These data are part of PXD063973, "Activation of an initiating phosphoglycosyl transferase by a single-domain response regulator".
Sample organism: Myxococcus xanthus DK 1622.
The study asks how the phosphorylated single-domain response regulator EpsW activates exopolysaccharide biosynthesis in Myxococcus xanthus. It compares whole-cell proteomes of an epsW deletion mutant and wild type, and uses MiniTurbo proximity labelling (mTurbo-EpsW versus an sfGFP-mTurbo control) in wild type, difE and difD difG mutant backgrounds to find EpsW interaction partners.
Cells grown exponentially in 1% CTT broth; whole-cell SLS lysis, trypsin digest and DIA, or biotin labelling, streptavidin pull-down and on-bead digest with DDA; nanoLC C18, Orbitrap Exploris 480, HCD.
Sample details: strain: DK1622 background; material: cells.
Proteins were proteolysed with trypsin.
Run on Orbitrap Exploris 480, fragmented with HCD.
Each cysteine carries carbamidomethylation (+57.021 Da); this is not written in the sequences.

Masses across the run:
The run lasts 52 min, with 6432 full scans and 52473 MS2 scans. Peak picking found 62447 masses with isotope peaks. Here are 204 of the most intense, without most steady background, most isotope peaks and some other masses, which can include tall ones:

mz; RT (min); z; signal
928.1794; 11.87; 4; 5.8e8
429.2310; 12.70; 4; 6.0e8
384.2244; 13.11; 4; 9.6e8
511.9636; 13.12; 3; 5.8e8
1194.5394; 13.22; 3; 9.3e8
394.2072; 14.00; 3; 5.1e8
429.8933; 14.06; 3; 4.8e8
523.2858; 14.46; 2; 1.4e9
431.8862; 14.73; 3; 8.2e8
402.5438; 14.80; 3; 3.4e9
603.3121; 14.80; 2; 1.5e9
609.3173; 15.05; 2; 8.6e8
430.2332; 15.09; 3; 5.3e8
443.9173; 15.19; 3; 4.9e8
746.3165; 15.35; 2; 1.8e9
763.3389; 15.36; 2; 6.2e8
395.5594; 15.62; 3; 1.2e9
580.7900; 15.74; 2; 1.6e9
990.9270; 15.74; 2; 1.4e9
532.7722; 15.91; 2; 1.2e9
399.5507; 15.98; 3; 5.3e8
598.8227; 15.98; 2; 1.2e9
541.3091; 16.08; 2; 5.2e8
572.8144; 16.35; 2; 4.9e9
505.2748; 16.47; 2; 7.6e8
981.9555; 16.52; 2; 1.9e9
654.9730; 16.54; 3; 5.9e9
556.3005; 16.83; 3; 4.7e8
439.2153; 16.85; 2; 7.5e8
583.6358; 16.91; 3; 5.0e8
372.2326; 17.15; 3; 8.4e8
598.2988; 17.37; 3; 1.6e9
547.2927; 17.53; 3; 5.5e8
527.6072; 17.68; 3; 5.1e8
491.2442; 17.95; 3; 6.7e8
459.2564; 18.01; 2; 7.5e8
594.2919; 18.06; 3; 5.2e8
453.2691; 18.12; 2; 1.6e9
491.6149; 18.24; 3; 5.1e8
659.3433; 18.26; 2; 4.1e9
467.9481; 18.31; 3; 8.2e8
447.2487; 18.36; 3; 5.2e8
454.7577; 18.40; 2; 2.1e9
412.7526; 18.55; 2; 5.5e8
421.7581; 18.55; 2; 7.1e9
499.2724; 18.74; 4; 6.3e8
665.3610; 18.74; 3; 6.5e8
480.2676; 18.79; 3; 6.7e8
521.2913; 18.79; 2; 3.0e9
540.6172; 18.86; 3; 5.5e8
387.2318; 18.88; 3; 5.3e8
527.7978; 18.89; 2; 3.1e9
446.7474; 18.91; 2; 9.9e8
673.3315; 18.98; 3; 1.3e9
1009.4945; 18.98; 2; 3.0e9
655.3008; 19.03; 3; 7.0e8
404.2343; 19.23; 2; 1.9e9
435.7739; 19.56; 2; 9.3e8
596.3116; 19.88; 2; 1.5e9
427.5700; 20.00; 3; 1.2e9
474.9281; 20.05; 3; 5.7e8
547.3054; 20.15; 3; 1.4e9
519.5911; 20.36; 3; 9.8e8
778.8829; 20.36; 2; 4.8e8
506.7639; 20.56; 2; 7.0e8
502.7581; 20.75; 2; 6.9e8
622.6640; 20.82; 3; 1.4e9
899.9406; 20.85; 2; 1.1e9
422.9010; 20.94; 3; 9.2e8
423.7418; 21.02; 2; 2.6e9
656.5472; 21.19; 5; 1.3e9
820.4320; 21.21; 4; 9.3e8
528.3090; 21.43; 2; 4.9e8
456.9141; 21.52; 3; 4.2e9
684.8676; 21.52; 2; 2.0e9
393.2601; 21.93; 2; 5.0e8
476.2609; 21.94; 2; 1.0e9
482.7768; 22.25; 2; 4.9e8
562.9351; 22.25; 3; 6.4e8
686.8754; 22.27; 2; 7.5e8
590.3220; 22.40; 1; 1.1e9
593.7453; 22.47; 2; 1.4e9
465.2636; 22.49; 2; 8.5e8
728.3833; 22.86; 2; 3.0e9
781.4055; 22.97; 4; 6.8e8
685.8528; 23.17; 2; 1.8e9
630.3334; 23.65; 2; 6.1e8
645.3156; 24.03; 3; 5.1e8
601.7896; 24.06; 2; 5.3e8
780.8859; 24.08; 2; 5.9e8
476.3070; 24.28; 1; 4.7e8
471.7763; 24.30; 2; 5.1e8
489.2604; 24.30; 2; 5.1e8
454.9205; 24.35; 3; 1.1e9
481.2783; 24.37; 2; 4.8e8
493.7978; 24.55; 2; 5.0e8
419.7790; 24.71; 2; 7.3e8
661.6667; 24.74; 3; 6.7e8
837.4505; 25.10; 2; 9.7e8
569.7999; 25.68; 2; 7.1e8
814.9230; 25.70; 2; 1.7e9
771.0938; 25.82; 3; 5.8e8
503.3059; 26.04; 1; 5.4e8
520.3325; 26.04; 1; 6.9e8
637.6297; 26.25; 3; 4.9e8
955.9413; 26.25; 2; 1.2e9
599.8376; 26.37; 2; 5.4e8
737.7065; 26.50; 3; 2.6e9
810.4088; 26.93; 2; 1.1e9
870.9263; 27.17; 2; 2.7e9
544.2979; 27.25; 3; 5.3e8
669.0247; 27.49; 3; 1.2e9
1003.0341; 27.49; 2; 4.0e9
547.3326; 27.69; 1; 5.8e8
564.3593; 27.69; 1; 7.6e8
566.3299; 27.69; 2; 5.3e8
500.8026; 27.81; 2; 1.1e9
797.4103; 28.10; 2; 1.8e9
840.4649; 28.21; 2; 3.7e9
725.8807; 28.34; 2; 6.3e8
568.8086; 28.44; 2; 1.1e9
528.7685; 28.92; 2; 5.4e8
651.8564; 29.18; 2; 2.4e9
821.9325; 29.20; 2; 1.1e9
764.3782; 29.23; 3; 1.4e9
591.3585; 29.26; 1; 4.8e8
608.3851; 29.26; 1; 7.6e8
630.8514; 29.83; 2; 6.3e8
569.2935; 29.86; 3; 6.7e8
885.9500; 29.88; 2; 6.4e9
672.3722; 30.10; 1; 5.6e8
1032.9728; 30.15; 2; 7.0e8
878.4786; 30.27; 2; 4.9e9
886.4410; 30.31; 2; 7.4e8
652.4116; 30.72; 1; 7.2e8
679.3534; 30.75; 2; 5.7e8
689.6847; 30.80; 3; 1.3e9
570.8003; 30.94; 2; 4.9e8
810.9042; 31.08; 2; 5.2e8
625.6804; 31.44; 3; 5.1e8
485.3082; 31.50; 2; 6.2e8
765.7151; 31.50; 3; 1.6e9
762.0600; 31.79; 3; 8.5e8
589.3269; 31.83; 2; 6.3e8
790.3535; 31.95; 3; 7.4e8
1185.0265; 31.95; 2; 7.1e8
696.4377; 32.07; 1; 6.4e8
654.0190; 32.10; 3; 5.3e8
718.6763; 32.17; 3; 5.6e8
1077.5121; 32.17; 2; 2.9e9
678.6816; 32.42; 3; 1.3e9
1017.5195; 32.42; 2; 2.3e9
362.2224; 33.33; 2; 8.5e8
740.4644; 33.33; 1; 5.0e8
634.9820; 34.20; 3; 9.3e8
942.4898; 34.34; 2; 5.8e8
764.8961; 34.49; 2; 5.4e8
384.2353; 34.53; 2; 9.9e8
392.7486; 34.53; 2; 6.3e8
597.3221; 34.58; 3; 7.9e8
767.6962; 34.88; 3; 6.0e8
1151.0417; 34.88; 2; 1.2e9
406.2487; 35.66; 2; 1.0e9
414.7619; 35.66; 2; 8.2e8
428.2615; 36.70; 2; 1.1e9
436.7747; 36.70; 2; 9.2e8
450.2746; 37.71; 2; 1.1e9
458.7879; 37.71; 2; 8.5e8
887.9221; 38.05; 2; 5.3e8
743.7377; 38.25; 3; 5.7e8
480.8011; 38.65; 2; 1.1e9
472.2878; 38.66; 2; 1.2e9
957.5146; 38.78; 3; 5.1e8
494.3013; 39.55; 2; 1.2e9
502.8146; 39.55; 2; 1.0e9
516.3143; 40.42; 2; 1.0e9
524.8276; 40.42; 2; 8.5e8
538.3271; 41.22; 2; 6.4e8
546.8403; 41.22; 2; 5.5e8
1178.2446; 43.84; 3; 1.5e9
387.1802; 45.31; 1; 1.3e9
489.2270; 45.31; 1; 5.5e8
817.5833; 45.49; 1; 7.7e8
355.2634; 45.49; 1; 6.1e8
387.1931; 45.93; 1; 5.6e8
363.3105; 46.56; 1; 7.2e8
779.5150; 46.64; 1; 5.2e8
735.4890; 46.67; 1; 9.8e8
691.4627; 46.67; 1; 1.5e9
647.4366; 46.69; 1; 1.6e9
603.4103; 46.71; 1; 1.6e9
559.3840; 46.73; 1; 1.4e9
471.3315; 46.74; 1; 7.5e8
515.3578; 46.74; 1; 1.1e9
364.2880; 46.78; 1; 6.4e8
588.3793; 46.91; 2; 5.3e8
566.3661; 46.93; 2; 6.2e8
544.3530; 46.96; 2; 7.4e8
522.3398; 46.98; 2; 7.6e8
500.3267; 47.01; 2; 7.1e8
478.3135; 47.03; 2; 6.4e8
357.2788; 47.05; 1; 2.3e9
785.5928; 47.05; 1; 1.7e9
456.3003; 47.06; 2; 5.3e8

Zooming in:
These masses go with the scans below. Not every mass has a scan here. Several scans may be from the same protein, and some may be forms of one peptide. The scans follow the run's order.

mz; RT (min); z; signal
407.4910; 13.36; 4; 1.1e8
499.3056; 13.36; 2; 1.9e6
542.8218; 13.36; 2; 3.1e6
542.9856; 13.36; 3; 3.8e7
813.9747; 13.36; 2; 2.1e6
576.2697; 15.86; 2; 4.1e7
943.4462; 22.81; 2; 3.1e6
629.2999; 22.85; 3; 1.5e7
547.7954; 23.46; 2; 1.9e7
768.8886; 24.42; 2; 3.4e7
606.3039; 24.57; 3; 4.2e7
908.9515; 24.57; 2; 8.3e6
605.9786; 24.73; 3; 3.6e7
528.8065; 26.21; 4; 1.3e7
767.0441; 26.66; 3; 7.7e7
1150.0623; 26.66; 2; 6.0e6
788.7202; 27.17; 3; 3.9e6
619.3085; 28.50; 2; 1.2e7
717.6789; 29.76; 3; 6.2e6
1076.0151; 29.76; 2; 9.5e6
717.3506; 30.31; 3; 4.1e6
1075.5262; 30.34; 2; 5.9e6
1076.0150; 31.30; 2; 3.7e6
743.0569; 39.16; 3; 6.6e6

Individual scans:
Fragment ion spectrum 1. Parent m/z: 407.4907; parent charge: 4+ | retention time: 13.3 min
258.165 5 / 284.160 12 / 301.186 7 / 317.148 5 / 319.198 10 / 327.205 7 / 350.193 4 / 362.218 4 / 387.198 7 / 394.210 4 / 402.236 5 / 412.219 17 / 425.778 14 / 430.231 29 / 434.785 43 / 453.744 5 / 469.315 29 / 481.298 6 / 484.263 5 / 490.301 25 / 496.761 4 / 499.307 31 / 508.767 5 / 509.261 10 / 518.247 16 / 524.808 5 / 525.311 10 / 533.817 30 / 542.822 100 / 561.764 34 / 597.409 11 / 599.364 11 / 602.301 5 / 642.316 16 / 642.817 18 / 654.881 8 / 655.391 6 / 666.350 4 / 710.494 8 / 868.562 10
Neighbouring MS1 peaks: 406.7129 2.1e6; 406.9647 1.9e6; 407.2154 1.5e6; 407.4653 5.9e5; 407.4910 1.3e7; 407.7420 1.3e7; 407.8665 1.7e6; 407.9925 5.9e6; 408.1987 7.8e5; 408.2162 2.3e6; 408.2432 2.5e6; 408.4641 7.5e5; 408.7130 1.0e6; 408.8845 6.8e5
Peptide: LTSQISEGTLKPKPK (0.99)
Source protein: Transcription termination/antitermination protein NusG (nusG, Q1D7U8)
Labelled peaks:
ion	m/z
y10^2+	542.822
y8^2+	434.785
y9^2+	499.307
y10-18^2+	533.817
y4	469.315
b4	430.231
y9-18^2+	490.301
b4-18	412.219
y8-18^2+	425.778
b3-18	284.160
y11^2+	599.364
y5	597.409
y8	868.562
y6	710.494
y12-17^2+	654.881
int. TSQ	317.148
a4	402.236
y10^3+	362.218

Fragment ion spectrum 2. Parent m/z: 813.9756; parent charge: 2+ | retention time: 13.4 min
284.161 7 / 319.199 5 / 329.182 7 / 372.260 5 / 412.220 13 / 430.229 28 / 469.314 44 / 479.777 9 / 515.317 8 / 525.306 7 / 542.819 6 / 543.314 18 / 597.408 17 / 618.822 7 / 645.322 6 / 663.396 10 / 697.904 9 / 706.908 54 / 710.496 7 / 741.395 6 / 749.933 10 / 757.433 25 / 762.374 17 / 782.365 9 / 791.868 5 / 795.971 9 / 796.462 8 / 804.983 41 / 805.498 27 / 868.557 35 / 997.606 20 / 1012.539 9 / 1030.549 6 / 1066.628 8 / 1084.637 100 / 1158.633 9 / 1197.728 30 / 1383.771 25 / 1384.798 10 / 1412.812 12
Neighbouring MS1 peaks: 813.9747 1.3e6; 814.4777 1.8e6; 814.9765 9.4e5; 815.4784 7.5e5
The same neutral mass as scan 1, at another charge and at about the same time. Recurring here: scan 1's b4, y4, y5, y6, y8 and y10^2+.
Peptide: LTSQISEGTLKPKPK (0.99)
Source protein: Transcription termination/antitermination protein NusG (nusG, Q1D7U8)
Labelled peaks:
ion	m/z
y10	1084.637
y13^2+	706.908
y4	469.314
y8	868.557
y11	1197.728
b4	430.229
y14^2+	757.433
b13	1383.771
y9	997.606
b5	543.314
y5	597.408
b4-18	412.220
y13	1412.812
y12^2+	663.396
y13-18^2+	697.904
b11	1158.633
b10-18	1012.539
a5	515.317
y10-18	1066.628
b3-18	284.161
b5-18	525.306
y6	710.496
int. SQI	329.182
y10^2+	542.819
b10	1030.549
y3	372.260

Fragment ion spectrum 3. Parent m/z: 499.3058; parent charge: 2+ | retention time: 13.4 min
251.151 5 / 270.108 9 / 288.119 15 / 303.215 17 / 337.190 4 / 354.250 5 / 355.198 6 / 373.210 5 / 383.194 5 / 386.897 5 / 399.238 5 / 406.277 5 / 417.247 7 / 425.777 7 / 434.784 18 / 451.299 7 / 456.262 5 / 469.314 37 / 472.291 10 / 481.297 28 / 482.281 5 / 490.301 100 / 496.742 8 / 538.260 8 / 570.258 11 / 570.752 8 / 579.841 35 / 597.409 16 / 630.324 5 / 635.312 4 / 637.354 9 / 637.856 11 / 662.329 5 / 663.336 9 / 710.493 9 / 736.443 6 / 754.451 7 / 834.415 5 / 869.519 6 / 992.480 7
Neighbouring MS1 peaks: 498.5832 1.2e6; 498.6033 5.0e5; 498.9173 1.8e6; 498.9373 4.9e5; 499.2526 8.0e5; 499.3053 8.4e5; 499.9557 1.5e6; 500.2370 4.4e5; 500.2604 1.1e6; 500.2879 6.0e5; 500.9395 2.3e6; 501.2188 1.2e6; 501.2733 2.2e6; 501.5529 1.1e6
Against scan 1, the neutral mass is about 629.34 Da lighter. The two peak together, so the shorter may have broken off the longer in the ion source. Shared peaks include scan 1's y4, y5, y6 and y8^2+.
Peptide: EGTLKPKPK (0.99)
Source protein: Transcription termination/antitermination protein NusG (nusG, Q1D7U8)
Labelled peaks:
ion	m/z
precursor-18^2+	490.301
y4	469.314
y8^2+	434.784
y5	597.409
b3	288.119
b3-18	270.108
y6	710.493
y8-18^2+	425.777
b7	754.451
b8-18^2+	417.247
b7-18	736.443
y7^2+	406.277
b4-18	383.194
y3-18	354.250

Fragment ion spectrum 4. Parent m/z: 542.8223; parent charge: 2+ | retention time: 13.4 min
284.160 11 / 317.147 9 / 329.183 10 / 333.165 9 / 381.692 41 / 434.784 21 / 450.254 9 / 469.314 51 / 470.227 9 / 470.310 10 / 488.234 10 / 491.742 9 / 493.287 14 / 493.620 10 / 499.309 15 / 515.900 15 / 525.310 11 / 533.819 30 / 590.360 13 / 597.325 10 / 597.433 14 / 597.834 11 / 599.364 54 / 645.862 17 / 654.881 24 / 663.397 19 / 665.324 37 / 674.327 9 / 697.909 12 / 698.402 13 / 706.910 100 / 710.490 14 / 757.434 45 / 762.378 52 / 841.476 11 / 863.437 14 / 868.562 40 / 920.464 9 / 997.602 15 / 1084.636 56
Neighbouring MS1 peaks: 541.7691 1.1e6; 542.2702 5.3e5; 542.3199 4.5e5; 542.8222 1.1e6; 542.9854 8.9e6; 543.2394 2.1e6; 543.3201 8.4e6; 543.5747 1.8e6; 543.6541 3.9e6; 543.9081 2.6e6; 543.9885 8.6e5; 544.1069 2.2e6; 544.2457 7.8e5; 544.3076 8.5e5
Against scan 3, the neutral mass is about 87.03 Da heavier. The two peak together, so the shorter may have broken off the longer in the ion source. The peaks in common include that scan's y4, y6 and y8^2+. Shifted by that mass: scan 3's b7 to 841.476 (b8 here).
Peptide: SEGTLKPKPK (0.99)
Source protein: Transcription termination/antitermination protein NusG (nusG, Q1D7U8)
Labelled peaks:
ion	m/z
precursor	1084.636
y4	469.314
y8	868.562
precursor-18^2+	533.819
y8^2+	434.784
y9	997.602
y9^2+	499.309
y6	710.490
b8	841.476
b5	488.234
b5-18	470.227

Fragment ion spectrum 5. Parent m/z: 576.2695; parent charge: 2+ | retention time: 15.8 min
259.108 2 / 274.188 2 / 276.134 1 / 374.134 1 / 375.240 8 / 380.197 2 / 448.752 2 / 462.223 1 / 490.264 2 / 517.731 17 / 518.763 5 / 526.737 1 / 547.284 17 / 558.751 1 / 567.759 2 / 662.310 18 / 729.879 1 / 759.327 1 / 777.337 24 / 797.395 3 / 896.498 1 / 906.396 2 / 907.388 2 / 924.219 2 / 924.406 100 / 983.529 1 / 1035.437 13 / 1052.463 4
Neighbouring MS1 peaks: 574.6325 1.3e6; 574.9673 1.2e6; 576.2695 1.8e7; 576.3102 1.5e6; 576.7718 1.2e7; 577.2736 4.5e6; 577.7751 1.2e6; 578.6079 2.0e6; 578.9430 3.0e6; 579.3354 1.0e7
Peptide: VQFDDGDTVR (0.99)
Source protein: Transcription termination/antitermination protein NusG (nusG, Q1D7U8)
Labelled peaks:
ion	m/z
y8	924.406
y7	777.337
y6	662.310
y5	547.284
y9-18^2+	517.731
y9-17	1035.437
y3	375.240
y9	1052.463
precursor-17^2+	567.759
y8-18	906.396
y2	274.188
y4	490.264
y9^2+	526.737
y7-18	759.327
int. QF	276.134

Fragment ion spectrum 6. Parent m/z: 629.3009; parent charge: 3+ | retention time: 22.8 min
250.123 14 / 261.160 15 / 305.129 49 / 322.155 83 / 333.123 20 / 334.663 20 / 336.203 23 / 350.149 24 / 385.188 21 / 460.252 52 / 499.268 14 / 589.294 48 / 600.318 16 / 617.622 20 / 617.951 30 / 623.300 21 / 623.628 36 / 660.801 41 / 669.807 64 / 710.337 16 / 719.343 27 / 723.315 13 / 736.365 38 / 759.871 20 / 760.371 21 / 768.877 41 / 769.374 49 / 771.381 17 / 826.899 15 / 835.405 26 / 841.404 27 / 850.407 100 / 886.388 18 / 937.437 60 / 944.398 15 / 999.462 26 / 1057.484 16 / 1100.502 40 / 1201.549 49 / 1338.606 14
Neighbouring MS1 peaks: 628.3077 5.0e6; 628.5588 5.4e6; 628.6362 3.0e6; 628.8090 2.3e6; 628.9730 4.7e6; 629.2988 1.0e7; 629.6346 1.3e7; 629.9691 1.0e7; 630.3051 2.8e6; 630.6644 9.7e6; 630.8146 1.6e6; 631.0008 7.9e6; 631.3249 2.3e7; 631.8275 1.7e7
Peptide: WYVVHTYSNFENQAK (0.99)
Source protein: Transcription termination/antitermination protein NusG (nusG, Q1D7U8)
Labelled peaks:
ion	m/z
y7	850.407
a2	322.155
y11^2+	669.807
y8	937.437
y4	460.252
y10	1201.549
y13^2+ 13C	769.374
y5	589.294
y13^2+	768.877
y11-18^2+	660.801
y9	1100.502
y6	736.365
precursor-17^3+	623.628
y12^2+	719.343
y14-18^2+	841.404
b2	350.149
int. VVH	336.203
precursor-18^3+	623.300
y13-18^2+ 13C	760.371
y13-18^2+	759.871
y12-18^2+	710.337
y11	1338.606
int. YVVH	499.268

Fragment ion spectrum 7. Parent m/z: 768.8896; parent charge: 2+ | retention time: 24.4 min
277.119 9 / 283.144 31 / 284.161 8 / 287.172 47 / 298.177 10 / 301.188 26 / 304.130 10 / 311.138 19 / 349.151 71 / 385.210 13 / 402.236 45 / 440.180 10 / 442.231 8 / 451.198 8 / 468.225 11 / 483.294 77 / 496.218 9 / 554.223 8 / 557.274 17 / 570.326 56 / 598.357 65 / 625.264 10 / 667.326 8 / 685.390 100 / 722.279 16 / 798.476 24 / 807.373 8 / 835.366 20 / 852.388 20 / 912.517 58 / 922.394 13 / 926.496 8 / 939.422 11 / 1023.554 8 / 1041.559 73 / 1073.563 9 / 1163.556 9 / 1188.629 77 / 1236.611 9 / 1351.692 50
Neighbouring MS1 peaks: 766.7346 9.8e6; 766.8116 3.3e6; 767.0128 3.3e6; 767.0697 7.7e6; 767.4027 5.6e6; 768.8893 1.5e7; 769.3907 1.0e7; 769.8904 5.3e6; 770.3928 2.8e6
Peptide: GQYFENISPVTGKP (0.99)
Source protein: Aldehyde dehydrogenase family protein (MXAN_5040, Q1D2C8)
Labelled peaks:
ion	m/z
y7	685.390
y5-18	483.294
y11	1188.629
y10	1041.559
b3	349.151
y6	598.357
y9	912.517
y12	1351.692
int. TGK	287.172
y4	402.236
int. YF-28	283.144
y3	301.188
y8	798.476
b7	852.388
b7-17	835.366
int. YF	311.138
b6-17	722.279
y4-17	385.210
b8-17	922.394
b8	939.422
a4	468.225
int. ISP	298.177
int. YFE	440.180
b5	625.264
int. FE	277.119
b4	496.218
y3-17	284.161
y10-18	1023.554
int. YFEN	554.223

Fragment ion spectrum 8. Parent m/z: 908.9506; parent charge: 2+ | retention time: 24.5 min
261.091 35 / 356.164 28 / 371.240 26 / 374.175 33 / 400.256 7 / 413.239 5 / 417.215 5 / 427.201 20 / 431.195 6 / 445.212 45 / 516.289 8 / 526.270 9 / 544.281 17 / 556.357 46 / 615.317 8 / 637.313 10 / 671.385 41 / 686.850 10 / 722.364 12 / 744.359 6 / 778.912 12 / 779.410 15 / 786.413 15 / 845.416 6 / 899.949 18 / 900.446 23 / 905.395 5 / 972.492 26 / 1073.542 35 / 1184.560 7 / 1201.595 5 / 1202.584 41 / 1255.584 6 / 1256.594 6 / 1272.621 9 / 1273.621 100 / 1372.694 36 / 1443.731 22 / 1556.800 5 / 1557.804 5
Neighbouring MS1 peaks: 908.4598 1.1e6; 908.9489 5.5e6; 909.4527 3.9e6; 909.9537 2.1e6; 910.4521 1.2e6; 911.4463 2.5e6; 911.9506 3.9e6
Peptide: EMLAVAETWDN[+0.9840]GKPVR (0.99)
Source protein: Aldehyde dehydrogenase family protein (MXAN_5040, Q1D2C8)
Labelled peaks:
ion	m/z
y11	1273.621
y5	556.357
b4	445.212
y6	671.385
y10	1202.584
y12	1372.694
b2	261.091
y9	1073.542
b3	374.175
b3-18	356.164
y8	972.492
y3	371.240
precursor-17^2+	900.446
y13	1443.731
b4-18	427.201
precursor-18^2+	899.949
b5	544.281
y14^2+ 13C	779.410
y7	786.413
y14^2+	778.912
y13^2+	722.364
y11^2+	637.313
y12^2+	686.850
b5-18	526.270
a5	516.289
b6	615.317
y10-18	1184.560
b8	845.416
y11-17	1256.594
b7	744.359
a4	417.215
y14 13C	1557.804
y14	1556.800

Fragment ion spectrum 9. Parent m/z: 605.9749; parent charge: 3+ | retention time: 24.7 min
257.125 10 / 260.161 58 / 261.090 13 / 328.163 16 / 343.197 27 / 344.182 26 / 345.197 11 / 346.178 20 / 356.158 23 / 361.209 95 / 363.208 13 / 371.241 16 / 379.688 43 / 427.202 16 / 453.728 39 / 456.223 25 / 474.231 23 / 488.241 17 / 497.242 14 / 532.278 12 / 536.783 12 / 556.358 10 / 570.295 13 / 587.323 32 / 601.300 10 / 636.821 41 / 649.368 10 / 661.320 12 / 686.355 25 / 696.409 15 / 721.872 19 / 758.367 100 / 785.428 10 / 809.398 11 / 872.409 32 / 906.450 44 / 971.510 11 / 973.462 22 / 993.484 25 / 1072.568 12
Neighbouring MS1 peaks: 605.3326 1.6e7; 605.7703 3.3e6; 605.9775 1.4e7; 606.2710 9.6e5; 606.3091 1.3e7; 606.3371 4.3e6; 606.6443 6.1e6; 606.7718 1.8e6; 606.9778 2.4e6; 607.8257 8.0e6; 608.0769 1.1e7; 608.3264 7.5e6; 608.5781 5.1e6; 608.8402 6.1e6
Against scan 8, this peptide measures about 0.98 Da lighter. The peaks in common include scan 8's b2, y3 and y5. Shifted by that mass, divided by the ion's charge: scan 8's y7 to 785.428, y8 to 971.510, y9 to 1072.568, y11^2+ to 636.821, y12^2+ to 686.355.
Peptide: EMLAVAETWDNGKPVR (0.99)
Source protein: Aldehyde dehydrogenase family protein (MXAN_5040, Q1D2C8)
Labelled peaks:
ion	m/z
y11^2+	636.821
y12^2+	686.355
b3-18	356.158
a3	346.178
y13^2+	721.872
b4-18	427.202
y3	371.241
b2	261.090
y9	1072.568
y9^2+	536.783
y8	971.510
y7	785.428
y5	556.358
y10^2+	601.300
Probably mixed in: LLAGGAVNFTNPEDAQAK [z=3] - y6 661.320, b8 696.409, y7 758.367, y8 872.409, y9 973.462

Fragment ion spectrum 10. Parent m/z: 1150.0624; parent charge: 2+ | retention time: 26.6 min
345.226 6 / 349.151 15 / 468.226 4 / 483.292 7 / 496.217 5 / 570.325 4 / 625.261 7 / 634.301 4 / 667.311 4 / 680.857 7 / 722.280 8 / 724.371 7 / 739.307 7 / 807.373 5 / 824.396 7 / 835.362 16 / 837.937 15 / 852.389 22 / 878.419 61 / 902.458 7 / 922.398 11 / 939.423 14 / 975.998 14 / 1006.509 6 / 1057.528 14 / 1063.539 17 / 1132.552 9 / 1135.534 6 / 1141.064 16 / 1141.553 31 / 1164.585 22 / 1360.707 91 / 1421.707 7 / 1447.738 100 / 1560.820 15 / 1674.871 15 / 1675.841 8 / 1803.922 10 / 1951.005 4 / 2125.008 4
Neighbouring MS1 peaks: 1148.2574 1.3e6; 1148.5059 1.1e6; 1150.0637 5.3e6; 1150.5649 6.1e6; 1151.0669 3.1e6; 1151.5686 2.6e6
Relative to scan 7, the neutral mass is about 762.35 Da heavier. The peaks in common include scan 7's b3, b4, b5, b7 and b8. Moved by the same mass: that scan's y3 to 1063.539 (y9 here), y4 to 1164.585 (y10 here), y6 to 1360.707 (y12 here), y7 to 1447.738 (y13 here), y8 to 1560.820 (y14 here).
Peptide: GQYFENISPVTGKPFCEVAR (0.99)
Source protein: Aldehyde dehydrogenase family protein (MXAN_5040, Q1D2C8)
Labelled peaks:
ion	m/z
y13	1447.738
y12	1360.707
y7	878.419
precursor-17^2+	1141.553
b7	852.389
y10	1164.585
y9	1063.539
b7-17	835.362
precursor-18^2+	1141.064
y15	1674.871
y15^2+	837.937
b3	349.151
y14	1560.820
y18^2+	1057.528
b8	939.423
y17^2+	975.998
b8-17	922.398
y16	1803.922
b6-17	722.280
b6	739.307
y13^2+	724.371
int. PVTGK	483.292
y16^2+	902.458
b5	625.261
a7	824.396
y12^2+	680.857
b13	1421.707
y3	345.226
y8	1006.509
b10	1135.534
b4	496.217
a4	468.226
b19	2125.008
y5	634.301

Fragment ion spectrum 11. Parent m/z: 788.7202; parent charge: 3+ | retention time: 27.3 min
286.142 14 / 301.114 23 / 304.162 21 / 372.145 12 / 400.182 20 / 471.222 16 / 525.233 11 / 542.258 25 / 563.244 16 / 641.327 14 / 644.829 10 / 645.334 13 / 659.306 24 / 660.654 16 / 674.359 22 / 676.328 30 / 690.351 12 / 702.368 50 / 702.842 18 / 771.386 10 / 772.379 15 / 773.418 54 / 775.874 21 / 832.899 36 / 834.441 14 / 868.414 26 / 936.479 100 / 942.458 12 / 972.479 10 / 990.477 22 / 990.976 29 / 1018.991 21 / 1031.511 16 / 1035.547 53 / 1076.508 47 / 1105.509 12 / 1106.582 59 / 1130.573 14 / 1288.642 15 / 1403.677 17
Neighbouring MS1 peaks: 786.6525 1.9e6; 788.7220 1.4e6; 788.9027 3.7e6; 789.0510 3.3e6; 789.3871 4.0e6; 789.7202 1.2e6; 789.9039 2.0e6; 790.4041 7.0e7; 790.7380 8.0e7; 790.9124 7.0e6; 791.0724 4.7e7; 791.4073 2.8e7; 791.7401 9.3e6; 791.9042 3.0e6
Peptide: VIDGPFANFN[+0.9840]GTVEEVNAEKGR (0.98)
Source protein: Transcription termination/antitermination protein NusG (nusG, Q1D7U8)
Labelled peaks:
ion	m/z
y7	773.418
b10	1076.508
y15^2+	832.899
y18^2+ 13C	990.976
y16^2+	868.414
y6	674.359
y18^2+	990.477
y14^2+	775.874
y19^2+	1018.991
y13	1403.677
y9	1031.511
y12	1288.642
int. IDG	286.142
y10	1130.573
y12^2+ 13C	645.334
y12^2+	644.829

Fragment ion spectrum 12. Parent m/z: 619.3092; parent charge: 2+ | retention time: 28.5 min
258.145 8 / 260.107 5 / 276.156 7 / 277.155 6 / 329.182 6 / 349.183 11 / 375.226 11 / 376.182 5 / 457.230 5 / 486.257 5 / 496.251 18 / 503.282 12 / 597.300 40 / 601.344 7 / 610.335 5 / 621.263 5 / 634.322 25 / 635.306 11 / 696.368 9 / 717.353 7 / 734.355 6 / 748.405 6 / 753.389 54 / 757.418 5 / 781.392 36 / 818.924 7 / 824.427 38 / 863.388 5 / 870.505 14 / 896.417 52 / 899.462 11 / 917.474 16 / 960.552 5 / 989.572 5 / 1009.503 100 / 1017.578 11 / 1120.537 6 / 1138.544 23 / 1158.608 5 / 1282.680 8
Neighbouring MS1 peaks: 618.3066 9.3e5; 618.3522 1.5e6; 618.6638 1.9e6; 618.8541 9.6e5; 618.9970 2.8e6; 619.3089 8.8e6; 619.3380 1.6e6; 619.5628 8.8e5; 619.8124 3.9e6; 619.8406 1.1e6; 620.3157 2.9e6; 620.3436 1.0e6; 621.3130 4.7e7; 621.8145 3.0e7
Peptide: VELDFMQVEK (0.99)
Source protein: Transcription termination/antitermination protein NusG (nusG, Q1D7U8)
Labelled peaks:
ion	m/z
y8	1009.503
y7	896.417
y6	781.392
y5	634.322
y9	1138.544
y8-18^2+	496.251
y4	503.282
y3	375.226
y2-18	258.145
y2	276.156
y9-18	1120.537
b4	457.230
y4-17	486.257
int. MQ	260.107

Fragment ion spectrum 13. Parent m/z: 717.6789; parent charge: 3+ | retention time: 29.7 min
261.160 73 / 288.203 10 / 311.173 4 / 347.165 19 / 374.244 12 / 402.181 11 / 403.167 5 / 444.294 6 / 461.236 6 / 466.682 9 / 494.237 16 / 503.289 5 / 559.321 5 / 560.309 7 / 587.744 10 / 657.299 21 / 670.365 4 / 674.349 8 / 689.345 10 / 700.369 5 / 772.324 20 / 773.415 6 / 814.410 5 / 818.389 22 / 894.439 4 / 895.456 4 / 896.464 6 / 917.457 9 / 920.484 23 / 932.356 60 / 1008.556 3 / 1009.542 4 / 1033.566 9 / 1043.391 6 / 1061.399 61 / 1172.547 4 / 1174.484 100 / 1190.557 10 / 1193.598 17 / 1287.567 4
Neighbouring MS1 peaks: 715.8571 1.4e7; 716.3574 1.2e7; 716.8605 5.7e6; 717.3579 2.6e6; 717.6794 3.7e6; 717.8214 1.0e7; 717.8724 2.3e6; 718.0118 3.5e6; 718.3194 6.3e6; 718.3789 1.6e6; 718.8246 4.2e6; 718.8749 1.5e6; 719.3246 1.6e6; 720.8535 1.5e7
Compared with scan 11, this peptide measures about 213.12 Da lighter. Moved by the same mass: scan 11's y6 to 461.236 (y4 here), y9 to 818.389 (y7 here), y10 to 917.457 (y8 here), y13 to 1190.557 (y11 here).
Peptide: VIDGPFANFN[+0.9840]GTVEEVNAEK (0.90)
Source protein: Transcription termination/antitermination protein NusG (nusG, Q1D7U8)
Labelled peaks:
ion	m/z
y7	818.389
y11	1190.557
y6	689.345
y8	917.457
y5	560.309
y4	461.236
b7	700.369
b8	814.410
y11-18	1172.547

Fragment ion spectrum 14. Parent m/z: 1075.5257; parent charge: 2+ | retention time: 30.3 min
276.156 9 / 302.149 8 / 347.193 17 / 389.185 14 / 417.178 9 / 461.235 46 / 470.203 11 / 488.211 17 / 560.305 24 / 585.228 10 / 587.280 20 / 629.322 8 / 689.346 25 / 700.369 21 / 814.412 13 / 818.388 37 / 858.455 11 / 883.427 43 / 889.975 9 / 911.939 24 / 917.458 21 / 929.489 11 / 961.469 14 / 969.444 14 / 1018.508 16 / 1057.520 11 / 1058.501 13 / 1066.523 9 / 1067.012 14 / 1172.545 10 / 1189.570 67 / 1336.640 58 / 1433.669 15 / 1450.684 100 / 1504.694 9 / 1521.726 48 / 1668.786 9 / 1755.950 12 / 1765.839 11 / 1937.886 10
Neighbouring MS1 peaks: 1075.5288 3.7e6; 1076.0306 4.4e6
Compared with scan 13, this peptide measures about 0.98 Da lighter. Shared peaks include scan 13's b7, b8, y4, y5, y6, y7 and y8. Moved by the same mass: that scan's y11 to 1189.570.
Peptide: VIDGPFANFNGTVEEVNAEK (0.99)
Source protein: Transcription termination/antitermination protein NusG (nusG, Q1D7U8)
Labelled peaks:
ion	m/z
y13	1450.684
y11	1189.570
y12	1336.640
y14	1521.726
y4	461.235
y16^2+	883.427
y7	818.388
y6	689.346
y17^2+	911.939
y5	560.305
y8	917.458
b7	700.369
y3	347.193
y9	1018.508
y13-17	1433.669
b9	961.469
precursor-17^2+	1067.012
y18^2+	969.444
b8	814.412
b10-17	1058.501
b10-18	1057.520
y16	1765.839
y18	1937.886
y11-17	1172.545
y15	1668.786
precursor-18^2+	1066.523
y2	276.156
y14-17	1504.694
int. DGPF	417.178
b6	629.322
int. GPF	302.149

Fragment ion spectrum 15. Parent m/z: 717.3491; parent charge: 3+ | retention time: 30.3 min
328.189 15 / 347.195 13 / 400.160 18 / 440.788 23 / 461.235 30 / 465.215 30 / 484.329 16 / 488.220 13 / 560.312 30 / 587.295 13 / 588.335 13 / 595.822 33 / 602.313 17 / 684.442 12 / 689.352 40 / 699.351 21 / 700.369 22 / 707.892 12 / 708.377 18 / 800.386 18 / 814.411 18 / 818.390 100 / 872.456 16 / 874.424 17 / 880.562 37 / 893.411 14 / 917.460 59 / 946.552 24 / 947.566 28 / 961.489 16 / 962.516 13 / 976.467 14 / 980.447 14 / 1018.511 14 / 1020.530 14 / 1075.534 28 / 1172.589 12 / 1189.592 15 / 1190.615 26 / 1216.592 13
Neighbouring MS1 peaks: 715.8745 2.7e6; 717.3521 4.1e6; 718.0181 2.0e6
The same neutral mass as scan 14, at another charge and at about the same time. The peaks in common include that scan's y3, y4, y5, y6, y7, y8, y9 and y11.
Peptide: VIDGPFANFNGTVEEVNAEK (0.99)
Source protein: Transcription termination/antitermination protein NusG (nusG, Q1D7U8)
Labelled peaks:
ion	m/z
y7	818.390
y8	917.460
y6	689.352
y5	560.312
y4	461.235
b10	1075.534
b7	700.369
b8	814.411
y7-18	800.386
y16-18^2+	874.424
b9	961.489
y11	1189.592
b3	328.189
y9	1018.511
y3	347.195
b12-17	1216.592

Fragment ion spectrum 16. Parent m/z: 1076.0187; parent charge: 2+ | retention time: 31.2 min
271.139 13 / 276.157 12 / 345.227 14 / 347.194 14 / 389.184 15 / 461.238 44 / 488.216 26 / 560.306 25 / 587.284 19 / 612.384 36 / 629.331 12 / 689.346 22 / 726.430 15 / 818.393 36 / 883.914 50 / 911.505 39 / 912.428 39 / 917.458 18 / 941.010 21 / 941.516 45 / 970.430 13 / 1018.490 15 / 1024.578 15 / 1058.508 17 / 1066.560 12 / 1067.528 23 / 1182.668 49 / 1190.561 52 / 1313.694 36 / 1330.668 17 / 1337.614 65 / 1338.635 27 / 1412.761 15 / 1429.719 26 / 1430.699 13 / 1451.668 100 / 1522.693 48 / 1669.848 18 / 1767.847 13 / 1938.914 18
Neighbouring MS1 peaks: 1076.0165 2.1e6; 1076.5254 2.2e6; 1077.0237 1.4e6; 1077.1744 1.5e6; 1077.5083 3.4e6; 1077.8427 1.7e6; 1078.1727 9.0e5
The same neutral mass as scan 13, at another charge. Recurring here: that scan's y4, y5, y6, y7, y8 and y11.
Peptide: VIDGPFANFN[+0.9840]GTVEEVNAEK (0.85); else anything else (0.15)
Source protein: Transcription termination/antitermination protein NusG (nusG, Q1D7U8)
Labelled peaks:
ion	m/z
y13	1451.668
y12	1337.614
y11	1190.561
y16^2+	883.914
y14	1522.693
y4	461.238
y17^2+	912.428
y7	818.393
y5	560.306
y6	689.346
y8	917.458
b10-18	1058.508
y9	1018.490
y3	347.194
b6	629.331
y2	276.157

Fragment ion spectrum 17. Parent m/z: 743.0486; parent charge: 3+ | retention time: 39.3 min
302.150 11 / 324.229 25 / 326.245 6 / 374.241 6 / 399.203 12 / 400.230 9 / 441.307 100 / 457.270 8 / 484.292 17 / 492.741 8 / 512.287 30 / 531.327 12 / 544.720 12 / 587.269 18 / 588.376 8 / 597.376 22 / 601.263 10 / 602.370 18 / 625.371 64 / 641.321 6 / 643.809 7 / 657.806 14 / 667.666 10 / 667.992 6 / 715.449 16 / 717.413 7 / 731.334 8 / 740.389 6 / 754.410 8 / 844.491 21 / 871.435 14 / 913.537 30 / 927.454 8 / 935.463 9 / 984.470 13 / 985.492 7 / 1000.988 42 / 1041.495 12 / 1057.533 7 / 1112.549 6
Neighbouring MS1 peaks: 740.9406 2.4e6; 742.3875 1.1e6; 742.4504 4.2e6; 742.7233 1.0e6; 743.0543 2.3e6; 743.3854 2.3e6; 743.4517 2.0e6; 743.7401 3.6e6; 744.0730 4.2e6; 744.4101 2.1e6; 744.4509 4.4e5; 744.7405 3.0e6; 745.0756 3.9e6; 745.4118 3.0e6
Peptide: LIMQYASENLIPVTLELGGK with a calcium ion in place of two protons (+37.947 Da); the site is not settled (0.40); else anything else (0.60)
Source protein: Aldehyde dehydrogenase family protein (MXAN_5040, Q1D2C8), if the peptide is right
Labelled peaks:
ion	m/z
y18^2+	1000.988
y9	913.537
int. LIP	324.229
y16^2+	871.435
y8-17^2+	400.230
y17^2+	935.463
y9^2+	457.270
y7	717.413
y19^2+	1057.533
y4	374.241

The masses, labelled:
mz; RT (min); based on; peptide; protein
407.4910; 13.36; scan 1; LTSQISEGTLKPKPK; nusG
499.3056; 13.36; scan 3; EGTLKPKPK; nusG
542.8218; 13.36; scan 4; SEGTLKPKPK; nusG
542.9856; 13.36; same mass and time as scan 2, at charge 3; LTSQISEGTLKPKPK; nusG
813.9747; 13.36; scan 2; LTSQISEGTLKPKPK; nusG
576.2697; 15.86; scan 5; VQFDDGDTVR; nusG
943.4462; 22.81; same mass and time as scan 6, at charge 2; WYVVHTYSNFENQAK; nusG
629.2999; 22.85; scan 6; WYVVHTYSNFENQAK; nusG
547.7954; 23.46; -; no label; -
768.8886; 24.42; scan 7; GQYFENISPVTGKP; Aldehyde dehydrogenase family protein (Q1D2C8)
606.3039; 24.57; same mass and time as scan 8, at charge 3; EMLAVAETWDN[+0.9840]GKPVR; Aldehyde dehydrogenase family protein (Q1D2C8)
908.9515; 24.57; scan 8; EMLAVAETWDN[+0.9840]GKPVR; Aldehyde dehydrogenase family protein (Q1D2C8)
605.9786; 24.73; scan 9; EMLAVAETWDNGKPVR; Aldehyde dehydrogenase family protein (Q1D2C8)
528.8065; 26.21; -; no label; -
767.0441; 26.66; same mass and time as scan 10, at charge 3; GQYFENISPVTGKPFCEVAR; Aldehyde dehydrogenase family protein (Q1D2C8)
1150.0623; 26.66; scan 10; GQYFENISPVTGKPFCEVAR; Aldehyde dehydrogenase family protein (Q1D2C8)
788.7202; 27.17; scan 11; VIDGPFANFN[+0.9840]GTVEEVNAEKGR; nusG
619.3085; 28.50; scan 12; VELDFMQVEK; nusG
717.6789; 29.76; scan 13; VIDGPFANFN[+0.9840]GTVEEVNAEK; nusG
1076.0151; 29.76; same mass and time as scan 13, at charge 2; VIDGPFANFN[+0.9840]GTVEEVNAEK; nusG
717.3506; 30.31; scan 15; VIDGPFANFNGTVEEVNAEK; nusG
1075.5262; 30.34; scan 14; VIDGPFANFNGTVEEVNAEK; nusG
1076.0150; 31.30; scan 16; VIDGPFANFN[+0.9840]GTVEEVNAEK; nusG
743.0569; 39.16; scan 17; LIMQYASENLIPVTLELGGK + a calcium ion in place of two protons (+37.947 Da) (site open) (only a guess); Aldehyde dehydrogenase family protein (Q1D2C8), if the peptide is right

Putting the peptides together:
- Scans 1, 2, 3, 4, 5, 6, 11, 12, 13, 14, 15 and 16: 8 peptides of Transcription termination/antitermination protein NusG (nusG, Q1D7U8). These scans cover residues 5-19, 108-154 and 168-177 of its 180 residues.
- Scans 7, 8, 9 and 10: 3 peptides of Aldehyde dehydrogenase family protein (MXAN_5040, Q1D2C8). These scans cover residues 33-52 and 96-111 of its 506 residues. Scan 17 may belong here too.